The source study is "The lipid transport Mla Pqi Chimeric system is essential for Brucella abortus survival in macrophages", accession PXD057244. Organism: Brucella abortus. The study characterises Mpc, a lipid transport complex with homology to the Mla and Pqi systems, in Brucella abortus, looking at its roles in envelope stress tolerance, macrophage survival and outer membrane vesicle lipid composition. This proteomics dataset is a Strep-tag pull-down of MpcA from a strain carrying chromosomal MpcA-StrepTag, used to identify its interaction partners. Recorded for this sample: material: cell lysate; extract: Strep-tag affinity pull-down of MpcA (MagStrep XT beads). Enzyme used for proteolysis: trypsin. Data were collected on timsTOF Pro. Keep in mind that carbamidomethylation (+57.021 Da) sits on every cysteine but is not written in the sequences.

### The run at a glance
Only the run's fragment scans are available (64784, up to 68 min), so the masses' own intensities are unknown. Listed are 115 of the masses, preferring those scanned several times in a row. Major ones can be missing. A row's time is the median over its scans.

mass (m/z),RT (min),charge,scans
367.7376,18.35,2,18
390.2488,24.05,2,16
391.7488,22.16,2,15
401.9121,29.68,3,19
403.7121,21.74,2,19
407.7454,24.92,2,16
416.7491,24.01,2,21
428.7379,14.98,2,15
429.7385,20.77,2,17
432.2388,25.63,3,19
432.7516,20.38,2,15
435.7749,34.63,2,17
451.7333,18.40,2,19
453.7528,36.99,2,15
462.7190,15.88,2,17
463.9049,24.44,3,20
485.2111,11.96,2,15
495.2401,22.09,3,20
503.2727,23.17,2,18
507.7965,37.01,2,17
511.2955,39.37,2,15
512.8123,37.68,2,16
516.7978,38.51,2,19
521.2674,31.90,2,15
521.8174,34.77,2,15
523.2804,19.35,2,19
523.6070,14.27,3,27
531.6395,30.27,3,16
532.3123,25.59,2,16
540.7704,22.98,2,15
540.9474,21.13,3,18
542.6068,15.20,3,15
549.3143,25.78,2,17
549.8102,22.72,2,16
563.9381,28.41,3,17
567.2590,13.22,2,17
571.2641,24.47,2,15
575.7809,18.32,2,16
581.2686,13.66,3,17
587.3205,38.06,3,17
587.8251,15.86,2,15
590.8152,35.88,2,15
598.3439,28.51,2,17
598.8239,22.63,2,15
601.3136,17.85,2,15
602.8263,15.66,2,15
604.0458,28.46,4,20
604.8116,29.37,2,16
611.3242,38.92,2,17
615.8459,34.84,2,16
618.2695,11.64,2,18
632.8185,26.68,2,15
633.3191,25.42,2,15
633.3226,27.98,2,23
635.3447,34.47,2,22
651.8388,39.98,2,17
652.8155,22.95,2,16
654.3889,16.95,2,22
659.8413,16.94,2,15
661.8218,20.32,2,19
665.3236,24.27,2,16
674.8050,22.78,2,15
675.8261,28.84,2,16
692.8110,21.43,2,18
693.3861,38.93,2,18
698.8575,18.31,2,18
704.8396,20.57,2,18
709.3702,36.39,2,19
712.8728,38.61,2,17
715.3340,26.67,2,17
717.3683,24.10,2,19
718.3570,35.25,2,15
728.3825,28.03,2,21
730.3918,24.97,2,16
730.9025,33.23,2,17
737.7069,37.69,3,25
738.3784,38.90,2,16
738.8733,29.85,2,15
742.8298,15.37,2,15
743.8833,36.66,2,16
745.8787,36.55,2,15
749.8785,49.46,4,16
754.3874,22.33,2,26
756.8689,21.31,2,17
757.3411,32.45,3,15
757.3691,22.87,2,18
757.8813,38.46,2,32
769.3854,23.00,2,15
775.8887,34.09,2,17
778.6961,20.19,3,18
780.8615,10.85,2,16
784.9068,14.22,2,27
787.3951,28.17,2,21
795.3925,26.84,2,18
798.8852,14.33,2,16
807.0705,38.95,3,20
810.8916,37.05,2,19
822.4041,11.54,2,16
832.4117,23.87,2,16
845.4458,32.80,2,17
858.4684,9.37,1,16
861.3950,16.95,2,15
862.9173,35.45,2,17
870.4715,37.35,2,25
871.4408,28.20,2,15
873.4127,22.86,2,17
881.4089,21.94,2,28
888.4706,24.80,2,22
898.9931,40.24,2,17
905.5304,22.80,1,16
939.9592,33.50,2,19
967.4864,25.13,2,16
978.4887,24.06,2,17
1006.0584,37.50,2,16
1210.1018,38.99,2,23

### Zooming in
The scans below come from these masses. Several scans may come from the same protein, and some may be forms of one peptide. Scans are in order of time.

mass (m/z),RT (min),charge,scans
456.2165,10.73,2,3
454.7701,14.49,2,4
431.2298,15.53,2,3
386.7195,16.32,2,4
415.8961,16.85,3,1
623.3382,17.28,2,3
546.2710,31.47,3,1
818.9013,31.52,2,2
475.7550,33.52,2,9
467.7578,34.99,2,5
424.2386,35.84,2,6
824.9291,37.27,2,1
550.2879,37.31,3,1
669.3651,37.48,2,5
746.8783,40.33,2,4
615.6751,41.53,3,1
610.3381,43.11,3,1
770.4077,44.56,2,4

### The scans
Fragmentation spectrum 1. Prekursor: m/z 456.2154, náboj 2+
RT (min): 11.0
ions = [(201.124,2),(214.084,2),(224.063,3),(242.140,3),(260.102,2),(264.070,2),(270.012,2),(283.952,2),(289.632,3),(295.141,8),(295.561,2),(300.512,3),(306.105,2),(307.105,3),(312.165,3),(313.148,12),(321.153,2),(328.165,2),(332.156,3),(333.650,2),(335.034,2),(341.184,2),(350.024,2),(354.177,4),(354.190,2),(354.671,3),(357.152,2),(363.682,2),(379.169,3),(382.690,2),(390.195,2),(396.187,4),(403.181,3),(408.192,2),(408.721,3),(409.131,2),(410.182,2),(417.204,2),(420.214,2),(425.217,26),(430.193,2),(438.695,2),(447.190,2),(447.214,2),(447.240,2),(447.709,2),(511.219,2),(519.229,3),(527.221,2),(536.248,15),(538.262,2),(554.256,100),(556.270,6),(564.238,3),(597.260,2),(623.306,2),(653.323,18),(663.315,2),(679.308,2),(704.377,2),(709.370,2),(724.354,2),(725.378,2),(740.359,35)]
Identified fragments:
y3	425.22
y4	554.26
y5	653.32
y6	740.36
y2-17	321.15
y3-17	408.19
y4-18	536.25
prec-18^2	447.21
prec-17^2	447.71
int. SVES	403.18
int. NSVE	430.19
Likeliest peptide: GNSVESYR (prob. 0.99)
Protein: Ribulose-phosphate 3-epimerase (rpe, Q57DQ6)

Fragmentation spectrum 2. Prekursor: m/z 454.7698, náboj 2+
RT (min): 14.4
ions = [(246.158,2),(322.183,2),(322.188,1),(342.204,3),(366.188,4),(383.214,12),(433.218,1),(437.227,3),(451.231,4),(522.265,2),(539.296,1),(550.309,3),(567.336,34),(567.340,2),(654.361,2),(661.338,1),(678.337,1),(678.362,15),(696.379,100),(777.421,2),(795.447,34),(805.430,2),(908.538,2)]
Identified fragments:
y2	246.16
y3	383.21
y5	567.34
y6	696.38
y7	795.45
b3	342.20
y3-17	366.19
y4-17	437.23
y5-17	550.31
y6-18	678.36
prec	908.54
int. LAH	322.19
int. ELAH	451.23
Likeliest peptide: IVELAHAR (prob. 0.99)
Protein: Cysteine desulfurase (BruAb1_0943, Q57DH7)

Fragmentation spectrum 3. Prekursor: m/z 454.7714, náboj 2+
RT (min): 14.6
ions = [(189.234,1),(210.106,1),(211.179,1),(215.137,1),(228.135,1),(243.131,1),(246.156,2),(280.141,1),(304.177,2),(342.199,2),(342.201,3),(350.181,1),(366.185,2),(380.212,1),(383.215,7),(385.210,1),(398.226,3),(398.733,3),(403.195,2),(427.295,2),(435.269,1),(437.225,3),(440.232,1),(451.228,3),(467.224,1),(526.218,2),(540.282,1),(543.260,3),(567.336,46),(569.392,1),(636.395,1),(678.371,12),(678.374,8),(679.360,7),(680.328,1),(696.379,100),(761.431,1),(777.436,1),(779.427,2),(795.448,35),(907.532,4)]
Same precursor as scan 2 and at about the same time. The peaks in common include scan 2's b3, y2, y3, y5, y6 and y7.
Identified fragments:
y2	246.16
y3	383.22
y5	567.34
y6	696.38
y7	795.45
y7^2	398.23
b3	342.20
y3-17	366.19
y4-17	437.23
y6-18	678.37
y6-17	679.36
y7-18	777.44
int. EL-28	215.14
int. EL	243.13
int. AHA	280.14
int. ELAH	451.23
Likeliest peptide: IVELAHAR (prob. 0.99)
Protein: Cysteine desulfurase (BruAb1_0943, Q57DH7)

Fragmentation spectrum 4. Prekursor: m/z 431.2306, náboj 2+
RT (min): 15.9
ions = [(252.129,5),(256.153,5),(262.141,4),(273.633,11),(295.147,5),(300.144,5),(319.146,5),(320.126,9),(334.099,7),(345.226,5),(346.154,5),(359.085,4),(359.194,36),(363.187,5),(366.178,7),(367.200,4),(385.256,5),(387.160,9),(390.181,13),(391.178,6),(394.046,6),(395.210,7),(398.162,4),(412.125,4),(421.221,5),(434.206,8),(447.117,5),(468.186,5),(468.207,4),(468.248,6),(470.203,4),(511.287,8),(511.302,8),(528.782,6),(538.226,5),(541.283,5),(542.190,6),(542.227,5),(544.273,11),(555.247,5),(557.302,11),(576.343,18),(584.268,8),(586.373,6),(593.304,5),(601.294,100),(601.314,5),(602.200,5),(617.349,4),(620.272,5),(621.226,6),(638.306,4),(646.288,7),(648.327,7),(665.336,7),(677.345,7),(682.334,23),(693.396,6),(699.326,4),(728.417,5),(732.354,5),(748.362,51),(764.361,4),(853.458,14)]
Identified fragments:
y2	262.14
y3	359.19
y5	544.27
y6	601.29
y7	748.36
y6-17	584.27
Likeliest peptide: IFGNAPDK (prob. 0.90)
Protein: Cysteine desulfurase (BruAb1_0943, Q57DH7)

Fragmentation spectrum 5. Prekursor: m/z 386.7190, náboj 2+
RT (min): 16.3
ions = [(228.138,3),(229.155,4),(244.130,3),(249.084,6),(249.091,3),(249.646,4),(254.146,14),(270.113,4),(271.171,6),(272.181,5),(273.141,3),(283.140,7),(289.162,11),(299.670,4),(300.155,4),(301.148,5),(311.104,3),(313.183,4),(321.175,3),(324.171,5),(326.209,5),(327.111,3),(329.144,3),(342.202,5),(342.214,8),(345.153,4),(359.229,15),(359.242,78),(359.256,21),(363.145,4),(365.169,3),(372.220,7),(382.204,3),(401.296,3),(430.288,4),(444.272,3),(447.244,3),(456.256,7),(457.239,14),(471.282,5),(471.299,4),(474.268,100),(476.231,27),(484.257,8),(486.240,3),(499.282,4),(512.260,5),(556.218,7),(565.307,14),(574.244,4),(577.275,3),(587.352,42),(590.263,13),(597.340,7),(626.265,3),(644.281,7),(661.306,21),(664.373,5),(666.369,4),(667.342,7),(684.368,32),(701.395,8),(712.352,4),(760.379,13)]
Identified fragments:
y3	359.24
y4	474.27
y5	587.35
y6	701.40
y3-17	342.21
y4-18	456.26
y4-17	457.24
y6-17	684.37
int. IDA	300.16
Likeliest peptide: ANIDAIR (prob. 0.98)
Protein: Ribulose-phosphate 3-epimerase (rpe, Q57DQ6)

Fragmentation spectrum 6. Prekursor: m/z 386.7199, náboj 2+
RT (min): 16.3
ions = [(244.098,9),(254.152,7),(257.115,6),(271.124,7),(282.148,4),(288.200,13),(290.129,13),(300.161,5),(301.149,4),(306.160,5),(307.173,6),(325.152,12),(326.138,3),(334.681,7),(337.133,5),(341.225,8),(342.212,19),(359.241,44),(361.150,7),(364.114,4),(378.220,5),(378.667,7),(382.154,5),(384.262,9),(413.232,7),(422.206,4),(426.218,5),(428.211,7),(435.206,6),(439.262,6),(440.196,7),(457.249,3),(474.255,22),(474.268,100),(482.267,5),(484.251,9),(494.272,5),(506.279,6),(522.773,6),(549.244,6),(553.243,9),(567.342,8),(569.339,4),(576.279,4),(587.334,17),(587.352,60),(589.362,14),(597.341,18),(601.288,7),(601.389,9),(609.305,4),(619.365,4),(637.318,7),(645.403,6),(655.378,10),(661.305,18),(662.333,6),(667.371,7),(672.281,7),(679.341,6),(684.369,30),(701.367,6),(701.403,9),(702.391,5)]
The same precursor as scan 5 and at about the same time. The peaks in common include that scan's y3, y4 and y5.
Identified fragments:
y2	288.20
y3	359.24
y4	474.27
y5	587.35
y3-17	342.21
y5-18	569.34
y6-17	684.37
b3-17	282.15
Likeliest peptide: ANIDAIR (prob. 0.99)
Protein: Ribulose-phosphate 3-epimerase (rpe, Q57DQ6)

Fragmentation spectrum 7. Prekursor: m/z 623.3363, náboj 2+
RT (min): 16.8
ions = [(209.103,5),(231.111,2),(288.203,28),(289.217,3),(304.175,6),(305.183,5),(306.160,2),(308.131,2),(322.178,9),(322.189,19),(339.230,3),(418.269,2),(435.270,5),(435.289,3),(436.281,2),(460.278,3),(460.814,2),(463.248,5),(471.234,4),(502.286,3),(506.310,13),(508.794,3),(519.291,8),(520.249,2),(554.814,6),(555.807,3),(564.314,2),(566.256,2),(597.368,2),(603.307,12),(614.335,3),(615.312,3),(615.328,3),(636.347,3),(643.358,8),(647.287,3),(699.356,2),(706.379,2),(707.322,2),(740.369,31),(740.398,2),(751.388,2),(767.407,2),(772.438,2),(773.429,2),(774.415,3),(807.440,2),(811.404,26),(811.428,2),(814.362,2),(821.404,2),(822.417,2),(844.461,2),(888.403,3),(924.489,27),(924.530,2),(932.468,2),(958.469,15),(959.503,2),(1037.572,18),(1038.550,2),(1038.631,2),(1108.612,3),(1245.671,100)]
Identified fragments:
y2	288.20
y5	603.31
y6	740.37
y7	811.40
y8	924.49
y9	1037.57
y9^2	519.29
y10	1108.61
y10^2	554.81
b2	209.10
b3	322.19
b4	435.27
b5	506.31
b6	643.36
b9	958.47
b3-18	304.18
prec-18^2	614.34
prec	1245.67
Likeliest peptide: HAILAHEADLR (prob. 0.99)
Protein: Cysteine desulfurase (BruAb1_0943, Q57DH7)

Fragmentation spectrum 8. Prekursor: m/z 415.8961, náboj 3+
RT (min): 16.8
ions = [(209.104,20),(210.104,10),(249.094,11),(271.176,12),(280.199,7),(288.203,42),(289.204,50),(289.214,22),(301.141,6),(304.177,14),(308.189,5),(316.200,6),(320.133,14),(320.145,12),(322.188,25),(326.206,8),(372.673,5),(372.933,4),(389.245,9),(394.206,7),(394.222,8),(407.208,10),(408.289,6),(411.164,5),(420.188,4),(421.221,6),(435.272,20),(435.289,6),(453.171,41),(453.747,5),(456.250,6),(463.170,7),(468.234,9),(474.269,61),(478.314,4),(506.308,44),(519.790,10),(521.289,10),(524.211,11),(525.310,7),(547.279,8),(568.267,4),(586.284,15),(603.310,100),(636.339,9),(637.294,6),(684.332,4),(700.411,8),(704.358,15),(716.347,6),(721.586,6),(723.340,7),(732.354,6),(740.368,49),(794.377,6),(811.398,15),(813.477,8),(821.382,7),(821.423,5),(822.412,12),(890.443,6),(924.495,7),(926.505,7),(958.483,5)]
The same neutral mass as scan 7, in a different charge state and at about the same time. Shared peaks include that scan's b4, b5, b9, y2, y5, y6, y7 and y8.
Identified fragments:
y2	288.20
y4	474.27
y5	603.31
y6	740.37
y7	811.40
y8	924.50
b2	209.10
b3	322.19
b4	435.27
b5	506.31
b9	958.48
y2-17	271.18
y4-18	456.25
y5-17	586.28
y6-17	723.34
y7-17	794.38
y8-18^2	453.75
b3-18	304.18
a5	478.31
int. HEAD	453.17
Likeliest peptide: HAILAHEADLR (prob. 0.99)
Protein: Cysteine desulfurase (BruAb1_0943, Q57DH7)

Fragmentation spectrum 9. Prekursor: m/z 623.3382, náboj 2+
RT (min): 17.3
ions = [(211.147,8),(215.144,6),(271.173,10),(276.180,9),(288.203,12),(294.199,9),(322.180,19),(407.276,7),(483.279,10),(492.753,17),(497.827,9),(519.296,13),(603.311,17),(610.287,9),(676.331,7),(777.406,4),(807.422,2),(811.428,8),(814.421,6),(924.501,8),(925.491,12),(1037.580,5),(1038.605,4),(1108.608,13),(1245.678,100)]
The same precursor as scan 7. The peaks in common include scan 7's y2, y5, y8, y9, y9^2 and y10.
Identified fragments:
y2	288.20
y5	603.31
y8	924.50
y9	1037.58
y9^2	519.30
y10	1108.61
y2-17	271.17
prec	1245.68
Likeliest peptide: HAILAHEADLR (prob. 0.99)
Protein: Cysteine desulfurase (BruAb1_0943, Q57DH7)

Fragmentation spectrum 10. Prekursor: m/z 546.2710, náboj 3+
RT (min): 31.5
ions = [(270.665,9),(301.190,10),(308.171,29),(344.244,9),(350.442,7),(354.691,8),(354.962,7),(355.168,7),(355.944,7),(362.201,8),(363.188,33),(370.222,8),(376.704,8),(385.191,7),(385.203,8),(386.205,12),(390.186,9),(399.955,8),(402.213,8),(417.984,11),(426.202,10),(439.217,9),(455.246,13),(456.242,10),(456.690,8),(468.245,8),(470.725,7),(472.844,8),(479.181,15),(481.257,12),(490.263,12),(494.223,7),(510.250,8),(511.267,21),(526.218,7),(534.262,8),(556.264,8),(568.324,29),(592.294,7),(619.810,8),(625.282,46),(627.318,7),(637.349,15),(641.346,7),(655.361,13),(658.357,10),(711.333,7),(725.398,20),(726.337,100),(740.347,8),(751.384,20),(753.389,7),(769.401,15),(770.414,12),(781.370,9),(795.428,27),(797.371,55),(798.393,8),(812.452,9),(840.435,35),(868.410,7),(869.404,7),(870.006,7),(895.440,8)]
Identified fragments:
y3	439.22
y4	510.25
y5	625.28
y6	726.34
y7	797.37
y8	868.41
b3	308.17
b4	455.25
b5	568.32
b6	655.36
b7	769.40
b7^2	385.20
b8	840.44
b9^2	456.24
y7-18^2	390.19
b6-18	637.35
b7-18	751.38
int. LSNA	386.21
int. DAYE	479.18
Likeliest peptide: GLHFLSNAATDAYEK (prob. 0.99)
Protein: Cysteine desulfurase (BruAb1_0943, Q57DH7)

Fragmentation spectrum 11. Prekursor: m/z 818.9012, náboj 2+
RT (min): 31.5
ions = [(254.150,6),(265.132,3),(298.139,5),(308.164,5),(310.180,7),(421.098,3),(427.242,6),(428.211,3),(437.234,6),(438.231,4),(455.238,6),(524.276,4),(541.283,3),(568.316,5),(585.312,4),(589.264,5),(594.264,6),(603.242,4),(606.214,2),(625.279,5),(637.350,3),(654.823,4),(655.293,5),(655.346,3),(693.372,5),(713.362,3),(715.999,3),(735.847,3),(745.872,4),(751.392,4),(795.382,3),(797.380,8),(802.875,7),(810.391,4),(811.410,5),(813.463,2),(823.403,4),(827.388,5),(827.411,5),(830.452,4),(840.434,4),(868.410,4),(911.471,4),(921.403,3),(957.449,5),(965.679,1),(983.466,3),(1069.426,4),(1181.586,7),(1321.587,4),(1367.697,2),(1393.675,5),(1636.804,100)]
The same neutral mass as scan 10, in a different charge state and at about the same time. Shared peaks include that scan's b4, b5, b6, b8, y5, y7 and y8.
Identified fragments:
y5	625.28
y7	797.38
y8	868.41
b4	455.24
b5	568.32
b6	655.35
b8	840.43
b9	911.47
b4-18	437.23
b6-18	637.35
b7-18	751.39
b8-17	823.40
a4	427.24
prec-17^2	810.39
Likeliest peptide: GLHFLSNAATDAYEK (prob. 0.99)
Protein: Cysteine desulfurase (BruAb1_0943, Q57DH7)

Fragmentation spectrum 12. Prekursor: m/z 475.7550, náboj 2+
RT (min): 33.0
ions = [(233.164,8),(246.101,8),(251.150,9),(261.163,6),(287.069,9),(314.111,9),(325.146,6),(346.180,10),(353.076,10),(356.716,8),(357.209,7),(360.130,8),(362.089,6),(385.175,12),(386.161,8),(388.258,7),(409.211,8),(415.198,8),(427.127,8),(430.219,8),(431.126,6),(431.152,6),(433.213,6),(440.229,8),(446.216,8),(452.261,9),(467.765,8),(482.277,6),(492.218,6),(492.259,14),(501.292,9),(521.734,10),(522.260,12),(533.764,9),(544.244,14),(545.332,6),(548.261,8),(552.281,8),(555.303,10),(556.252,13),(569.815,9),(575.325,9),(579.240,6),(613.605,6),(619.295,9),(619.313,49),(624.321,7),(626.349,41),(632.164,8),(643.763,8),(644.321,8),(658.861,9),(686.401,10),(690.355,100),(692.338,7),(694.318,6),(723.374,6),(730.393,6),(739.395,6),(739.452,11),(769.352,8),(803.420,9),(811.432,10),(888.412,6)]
Identified fragments:
y4	522.26
y5	619.31
y6	690.36
y7	803.42
b2	261.16
y3-18	357.21
y6-64	626.35
a2	233.16
Likeliest peptide: FIAPM(ox)LDK (prob. 0.99)
Protein: Ribulose-phosphate 3-epimerase (rpe, Q57DQ6)

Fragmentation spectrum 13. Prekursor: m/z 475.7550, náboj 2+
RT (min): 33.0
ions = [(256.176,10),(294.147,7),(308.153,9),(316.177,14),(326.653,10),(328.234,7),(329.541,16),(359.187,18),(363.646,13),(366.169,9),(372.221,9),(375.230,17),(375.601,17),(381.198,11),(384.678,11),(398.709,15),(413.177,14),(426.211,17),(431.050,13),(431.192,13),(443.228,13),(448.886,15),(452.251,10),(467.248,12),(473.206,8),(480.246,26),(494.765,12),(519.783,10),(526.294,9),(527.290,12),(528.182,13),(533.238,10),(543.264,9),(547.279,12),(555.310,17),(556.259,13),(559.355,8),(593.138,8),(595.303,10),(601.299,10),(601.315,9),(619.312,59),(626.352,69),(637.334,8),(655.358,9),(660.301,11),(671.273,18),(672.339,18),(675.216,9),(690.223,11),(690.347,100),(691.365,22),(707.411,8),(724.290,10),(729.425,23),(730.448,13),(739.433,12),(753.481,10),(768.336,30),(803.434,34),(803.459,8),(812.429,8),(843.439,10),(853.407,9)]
The same precursor as scan 12 and at about the same time. Recurring here: that scan's y5, y6 and y7.
Identified fragments:
y3	375.23
y5	619.31
y6	690.35
y7	803.43
y5-64	555.31
y5-18	601.30
y6-64	626.35
y6-18	672.34
y7-64	739.43
prec-17^2	467.25
int. PM(ox)LD	473.21
Likeliest peptide: FIAPM(ox)LDK (prob. 0.99)
Protein: Ribulose-phosphate 3-epimerase (rpe, Q57DQ6)

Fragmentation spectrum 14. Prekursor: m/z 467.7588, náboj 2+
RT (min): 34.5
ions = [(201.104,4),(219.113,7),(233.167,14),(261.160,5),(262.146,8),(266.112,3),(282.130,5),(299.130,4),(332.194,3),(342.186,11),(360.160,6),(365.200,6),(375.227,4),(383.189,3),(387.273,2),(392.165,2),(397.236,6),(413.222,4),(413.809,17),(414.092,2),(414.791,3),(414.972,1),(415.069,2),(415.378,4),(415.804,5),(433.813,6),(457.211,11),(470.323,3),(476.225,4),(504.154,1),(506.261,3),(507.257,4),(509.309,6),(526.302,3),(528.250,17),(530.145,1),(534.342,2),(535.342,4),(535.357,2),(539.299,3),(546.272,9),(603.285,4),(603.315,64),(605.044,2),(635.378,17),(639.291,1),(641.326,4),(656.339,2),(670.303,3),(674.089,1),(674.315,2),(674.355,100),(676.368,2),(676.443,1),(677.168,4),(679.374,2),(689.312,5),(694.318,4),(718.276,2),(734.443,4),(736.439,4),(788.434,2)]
Relative to scan 12, this peptide measures about 15.99 Da lighter. Shared peaks include scan 12's b2. Moved by the same mass: that scan's y4 to 506.26, y5 to 603.32, y6 to 674.36.
Identified fragments:
y3	375.23
y4	506.26
y5	603.32
y6	674.36
b2	261.16
b3	332.19
y6-18	656.34
a2	233.17
int. PML	342.19
int. MLD	360.16
int. IAPM	413.22
int. PMLD	457.21
Likeliest peptide: FIAPMLDK (prob. 0.98)
Protein: Ribulose-phosphate 3-epimerase (rpe, Q57DQ6)

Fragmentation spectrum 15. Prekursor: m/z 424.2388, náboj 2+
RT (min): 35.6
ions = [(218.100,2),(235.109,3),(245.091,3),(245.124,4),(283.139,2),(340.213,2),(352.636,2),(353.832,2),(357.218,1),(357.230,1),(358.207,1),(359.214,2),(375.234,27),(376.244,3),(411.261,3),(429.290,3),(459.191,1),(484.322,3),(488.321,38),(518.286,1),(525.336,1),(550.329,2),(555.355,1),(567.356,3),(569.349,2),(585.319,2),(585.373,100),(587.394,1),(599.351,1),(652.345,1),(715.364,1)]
Identified fragments:
y3	375.23
y4	488.32
y5	585.37
y2-17	245.12
y3-18	357.23
y3-17	358.21
y5-18	567.36
b2-18	245.09
a2	235.11
int. PILS	411.26
Likeliest peptide: DFPILSR (prob. 0.98)
Protein: Cysteine desulfurase (BruAb1_0943, Q57DH7)

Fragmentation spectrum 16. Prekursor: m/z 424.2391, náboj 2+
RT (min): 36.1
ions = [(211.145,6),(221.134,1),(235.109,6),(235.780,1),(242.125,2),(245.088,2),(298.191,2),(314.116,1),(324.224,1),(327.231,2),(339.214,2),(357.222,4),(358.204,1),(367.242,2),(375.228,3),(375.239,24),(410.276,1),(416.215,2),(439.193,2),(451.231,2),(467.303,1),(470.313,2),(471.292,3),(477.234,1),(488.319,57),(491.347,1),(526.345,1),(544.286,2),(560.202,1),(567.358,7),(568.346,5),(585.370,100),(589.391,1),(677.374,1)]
The same precursor as scan 15 and at about the same time. Shared peaks include scan 15's y3, y4 and y5.
Identified fragments:
y3	375.24
y4	488.32
y5	585.37
y3-18	357.22
y3-17	358.20
y4-18	470.31
y4-17	471.29
y5-18	567.36
y5-17	568.35
b2-18	245.09
a2	235.11
int. PI	211.15
Likeliest peptide: DFPILSR (prob. 0.98)
Protein: Cysteine desulfurase (BruAb1_0943, Q57DH7)

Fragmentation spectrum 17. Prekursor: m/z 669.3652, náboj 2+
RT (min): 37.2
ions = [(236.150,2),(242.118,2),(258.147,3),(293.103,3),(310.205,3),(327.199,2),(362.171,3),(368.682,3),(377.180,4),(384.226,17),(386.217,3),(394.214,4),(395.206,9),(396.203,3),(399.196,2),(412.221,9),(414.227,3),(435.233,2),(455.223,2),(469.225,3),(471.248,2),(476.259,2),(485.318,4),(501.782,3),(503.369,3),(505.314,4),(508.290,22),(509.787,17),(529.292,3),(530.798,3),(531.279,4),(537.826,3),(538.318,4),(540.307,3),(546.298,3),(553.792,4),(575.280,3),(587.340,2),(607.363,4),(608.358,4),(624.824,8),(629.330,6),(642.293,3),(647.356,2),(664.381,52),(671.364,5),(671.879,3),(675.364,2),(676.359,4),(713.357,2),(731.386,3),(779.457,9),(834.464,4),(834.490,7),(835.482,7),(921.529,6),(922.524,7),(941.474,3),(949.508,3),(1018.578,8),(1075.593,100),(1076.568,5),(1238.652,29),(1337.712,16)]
Identified fragments:
y3	395.21
y4	508.29
y5	607.36
y6	664.38
y8	834.49
y9	921.53
y10	1018.58
y10^2	509.79
y11	1075.59
y12	1238.65
b8	731.39
y6-17	647.36
y11-18^2	529.29
b4-18	399.20
b8-18	713.36
int. SGI	258.15
int. PSGIG	412.22
y9+i	922.52
Likeliest peptide: VYGPSGIGVLYGR (prob. 0.99)
Protein: Cysteine desulfurase (BruAb1_0943, Q57DH7)

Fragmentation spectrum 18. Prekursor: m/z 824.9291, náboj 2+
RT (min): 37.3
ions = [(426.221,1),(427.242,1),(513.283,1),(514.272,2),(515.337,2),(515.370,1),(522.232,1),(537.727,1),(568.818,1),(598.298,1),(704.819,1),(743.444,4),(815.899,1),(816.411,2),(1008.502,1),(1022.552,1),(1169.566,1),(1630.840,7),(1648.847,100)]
Identified fragments:
y4	515.34
y6	743.44
prec-17^2	816.41
prec	1648.85
Likeliest peptide: NPLTMAYDVEAIRR (prob. 0.60); or none of these (prob. 0.40)
Protein: Cysteine desulfurase (BruAb1_0943, Q57DH7), if the peptide is right

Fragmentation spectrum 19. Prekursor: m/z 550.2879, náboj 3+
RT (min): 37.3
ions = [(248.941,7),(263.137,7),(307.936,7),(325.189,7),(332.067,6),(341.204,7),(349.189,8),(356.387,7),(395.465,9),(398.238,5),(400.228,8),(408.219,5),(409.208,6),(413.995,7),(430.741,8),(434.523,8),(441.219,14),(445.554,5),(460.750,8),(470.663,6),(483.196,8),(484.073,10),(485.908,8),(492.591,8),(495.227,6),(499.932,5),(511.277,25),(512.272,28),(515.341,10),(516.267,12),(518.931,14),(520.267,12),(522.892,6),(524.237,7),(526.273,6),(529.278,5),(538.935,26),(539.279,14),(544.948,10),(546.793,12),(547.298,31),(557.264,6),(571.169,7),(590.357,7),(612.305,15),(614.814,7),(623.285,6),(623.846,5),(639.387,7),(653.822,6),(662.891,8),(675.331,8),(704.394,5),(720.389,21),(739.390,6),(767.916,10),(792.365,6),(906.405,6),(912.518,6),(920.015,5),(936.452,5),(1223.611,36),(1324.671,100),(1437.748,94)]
Identified fragments:
y4	515.34
y8^2	511.28
y9^2	546.79
y10	1223.61
y10^2	612.31
y11	1324.67
y12	1437.75
y13^2	767.92
y13^3	512.27
b3	325.19
b8	906.41
y11-18^2	653.82
b4-18	408.22
b4-17	409.21
Likeliest peptide: NPLTMAYDVEAIRR (prob. 0.99)
Protein: Cysteine desulfurase (BruAb1_0943, Q57DH7)

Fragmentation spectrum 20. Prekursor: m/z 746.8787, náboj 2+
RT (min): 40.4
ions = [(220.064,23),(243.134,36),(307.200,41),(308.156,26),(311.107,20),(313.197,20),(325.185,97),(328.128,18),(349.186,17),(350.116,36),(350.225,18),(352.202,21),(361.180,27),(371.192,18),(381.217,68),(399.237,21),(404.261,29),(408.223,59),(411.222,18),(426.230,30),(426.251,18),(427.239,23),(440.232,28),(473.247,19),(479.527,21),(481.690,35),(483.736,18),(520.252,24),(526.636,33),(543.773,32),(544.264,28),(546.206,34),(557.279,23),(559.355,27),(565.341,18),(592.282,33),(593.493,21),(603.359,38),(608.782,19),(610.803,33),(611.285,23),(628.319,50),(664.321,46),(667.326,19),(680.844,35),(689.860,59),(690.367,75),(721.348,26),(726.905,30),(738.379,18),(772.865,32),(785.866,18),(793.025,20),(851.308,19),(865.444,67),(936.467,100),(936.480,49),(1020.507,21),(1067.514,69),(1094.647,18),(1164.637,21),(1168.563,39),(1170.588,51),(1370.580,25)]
Relative to scan 19, this peptide measures about 156.10 Da lighter. Shared peaks include that scan's b3. Shifted by that mass, divided by the ion's charge: scan 19's y10 to 1067.51 (y9 here), y11 to 1168.56 (y10 here), y13^2 to 689.86 (y12^2 here).
Identified fragments:
y7	865.44
y8	936.48
y9	1067.51
y10	1168.56
y12^2	689.86
b3	325.19
b4	426.23
b5	557.28
b6	628.32
y12-18^2	680.84
b3-17	308.16
b4-18	408.22
b6-17	611.29
y12^2+i	690.37
Likeliest peptide: NPLTMAYDVEAIR (prob. 0.90)
Protein: Cysteine desulfurase (BruAb1_0943, Q57DH7)

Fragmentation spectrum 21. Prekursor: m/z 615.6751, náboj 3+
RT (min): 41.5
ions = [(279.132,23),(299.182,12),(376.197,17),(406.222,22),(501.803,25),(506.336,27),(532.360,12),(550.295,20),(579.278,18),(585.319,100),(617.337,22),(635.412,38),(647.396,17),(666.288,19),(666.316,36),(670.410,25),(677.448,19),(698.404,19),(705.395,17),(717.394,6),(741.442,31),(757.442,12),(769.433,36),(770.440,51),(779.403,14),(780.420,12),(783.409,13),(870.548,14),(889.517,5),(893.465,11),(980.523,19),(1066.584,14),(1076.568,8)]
Identified fragments:
y5	579.28
y6	666.32
y7	779.40
y10	1076.57
b5	585.32
b6	698.40
b7	769.43
y3-17	376.20
b9-64	889.52
a7	741.44
Likeliest peptide: M(ox)RPIAIAPSILSADFAR (prob. 0.90)
Protein: Ribulose-phosphate 3-epimerase (rpe, Q57DQ6)

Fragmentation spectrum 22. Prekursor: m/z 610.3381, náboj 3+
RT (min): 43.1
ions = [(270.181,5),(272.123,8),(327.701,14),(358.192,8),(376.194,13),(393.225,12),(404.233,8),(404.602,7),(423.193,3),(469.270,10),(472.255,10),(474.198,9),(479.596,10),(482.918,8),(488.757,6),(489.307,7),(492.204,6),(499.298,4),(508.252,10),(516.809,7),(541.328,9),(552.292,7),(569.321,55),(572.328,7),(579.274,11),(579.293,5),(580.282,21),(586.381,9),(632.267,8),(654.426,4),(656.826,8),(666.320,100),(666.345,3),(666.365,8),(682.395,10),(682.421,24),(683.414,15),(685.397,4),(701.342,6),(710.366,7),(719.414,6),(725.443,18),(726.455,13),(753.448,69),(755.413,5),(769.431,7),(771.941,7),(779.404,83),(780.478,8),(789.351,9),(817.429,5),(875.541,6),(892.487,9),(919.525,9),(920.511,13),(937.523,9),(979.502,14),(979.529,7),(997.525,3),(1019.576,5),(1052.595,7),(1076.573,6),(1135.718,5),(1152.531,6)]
Against scan 21, this peptide measures about 16.01 Da lighter. Recurring here: scan 21's y6, y7 and y10. Shifted by that mass: scan 21's b5 to 569.32, b6 to 682.40.
Identified fragments:
y3	393.23
y4	508.25
y5	579.29
y6	666.32
y7	779.40
y8	892.49
y9	979.53
y10	1076.57
y13^2	666.37
b5	569.32
b6	682.40
b7	753.45
b9	937.52
b9^2	469.27
y3-17	376.19
b5-17	552.29
b9-18	919.53
b9-17	920.51
b10-18^2	516.81
a5	541.33
Likeliest peptide: MRPIAIAPSILSADFAR (prob. 0.90)
Protein: Ribulose-phosphate 3-epimerase (rpe, Q57DQ6)

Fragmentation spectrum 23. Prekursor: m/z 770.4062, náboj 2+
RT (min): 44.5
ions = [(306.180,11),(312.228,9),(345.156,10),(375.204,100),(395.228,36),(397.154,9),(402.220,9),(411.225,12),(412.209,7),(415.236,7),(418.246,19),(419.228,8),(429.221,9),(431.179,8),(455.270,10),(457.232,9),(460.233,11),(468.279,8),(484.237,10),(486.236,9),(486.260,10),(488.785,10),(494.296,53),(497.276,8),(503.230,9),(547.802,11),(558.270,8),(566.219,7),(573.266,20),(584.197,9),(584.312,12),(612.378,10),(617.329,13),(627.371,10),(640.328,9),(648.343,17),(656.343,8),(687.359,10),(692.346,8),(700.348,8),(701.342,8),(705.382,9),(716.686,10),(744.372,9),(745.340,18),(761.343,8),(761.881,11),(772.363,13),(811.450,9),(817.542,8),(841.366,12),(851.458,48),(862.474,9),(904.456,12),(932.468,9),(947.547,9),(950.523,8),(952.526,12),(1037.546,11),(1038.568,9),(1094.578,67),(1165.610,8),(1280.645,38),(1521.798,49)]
Identified fragments:
y3	395.23
y4	494.30
y7	851.46
y8	950.52
y9	1037.55
y10	1094.58
y11	1165.61
y12^2	640.33
b3	375.20
b4-17	429.22
b5-17	486.24
b6-17	573.27
prec-17^2	761.88
int. SVDE	431.18
int. VDEI	457.23
Likeliest peptide: FLNAGSVDEIVFTK (prob. 0.99)
Protein: Cysteine desulfurase (BruAb1_0943, Q57DH7)

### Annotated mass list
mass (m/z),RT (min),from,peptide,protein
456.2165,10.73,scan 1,GNSVESYR,rpe
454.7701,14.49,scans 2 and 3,IVELAHAR,Cysteine desulfurase (Q57DH7)
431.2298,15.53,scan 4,IFGNAPDK,Cysteine desulfurase (Q57DH7)
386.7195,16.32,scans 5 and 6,ANIDAIR,rpe
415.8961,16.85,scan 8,HAILAHEADLR,Cysteine desulfurase (Q57DH7)
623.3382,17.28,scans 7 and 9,HAILAHEADLR,Cysteine desulfurase (Q57DH7)
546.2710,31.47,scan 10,GLHFLSNAATDAYEK,Cysteine desulfurase (Q57DH7)
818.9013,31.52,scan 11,GLHFLSNAATDAYEK,Cysteine desulfurase (Q57DH7)
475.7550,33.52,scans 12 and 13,FIAPM(ox)LDK,rpe
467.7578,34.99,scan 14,FIAPMLDK,rpe
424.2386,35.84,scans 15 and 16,DFPILSR,Cysteine desulfurase (Q57DH7)
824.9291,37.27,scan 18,NPLTMAYDVEAIRR (uncertain),"Cysteine desulfurase (Q57DH7), if the peptide is right"
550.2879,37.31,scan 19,NPLTMAYDVEAIRR,Cysteine desulfurase (Q57DH7)
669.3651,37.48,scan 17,VYGPSGIGVLYGR,Cysteine desulfurase (Q57DH7)
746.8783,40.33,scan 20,NPLTMAYDVEAIR,Cysteine desulfurase (Q57DH7)
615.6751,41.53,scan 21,M(ox)RPIAIAPSILSADFAR,rpe
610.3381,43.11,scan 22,MRPIAIAPSILSADFAR,rpe
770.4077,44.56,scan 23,FLNAGSVDEIVFTK,Cysteine desulfurase (Q57DH7)

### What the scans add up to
- Scans 1, 5, 6, 12, 13, 14, 21 and 22: 4 peptides of Ribulose-phosphate 3-epimerase (rpe, Q57DQ6). These scans cover residues 1-17, 149-156 and 202-216 of its 225 residues.
- Scans 2, 3, 4, 7, 8, 9, 10, 11, 15, 16, 17, 19, 20 and 23: 9 peptides of Cysteine desulfurase (BruAb1_0943, Q57DH7). These scans cover residues 5-25, 65-79, 87-100, 194-201, 235-247, 307-317 and 332-339 of its 414 residues. Scan 18 may belong here too.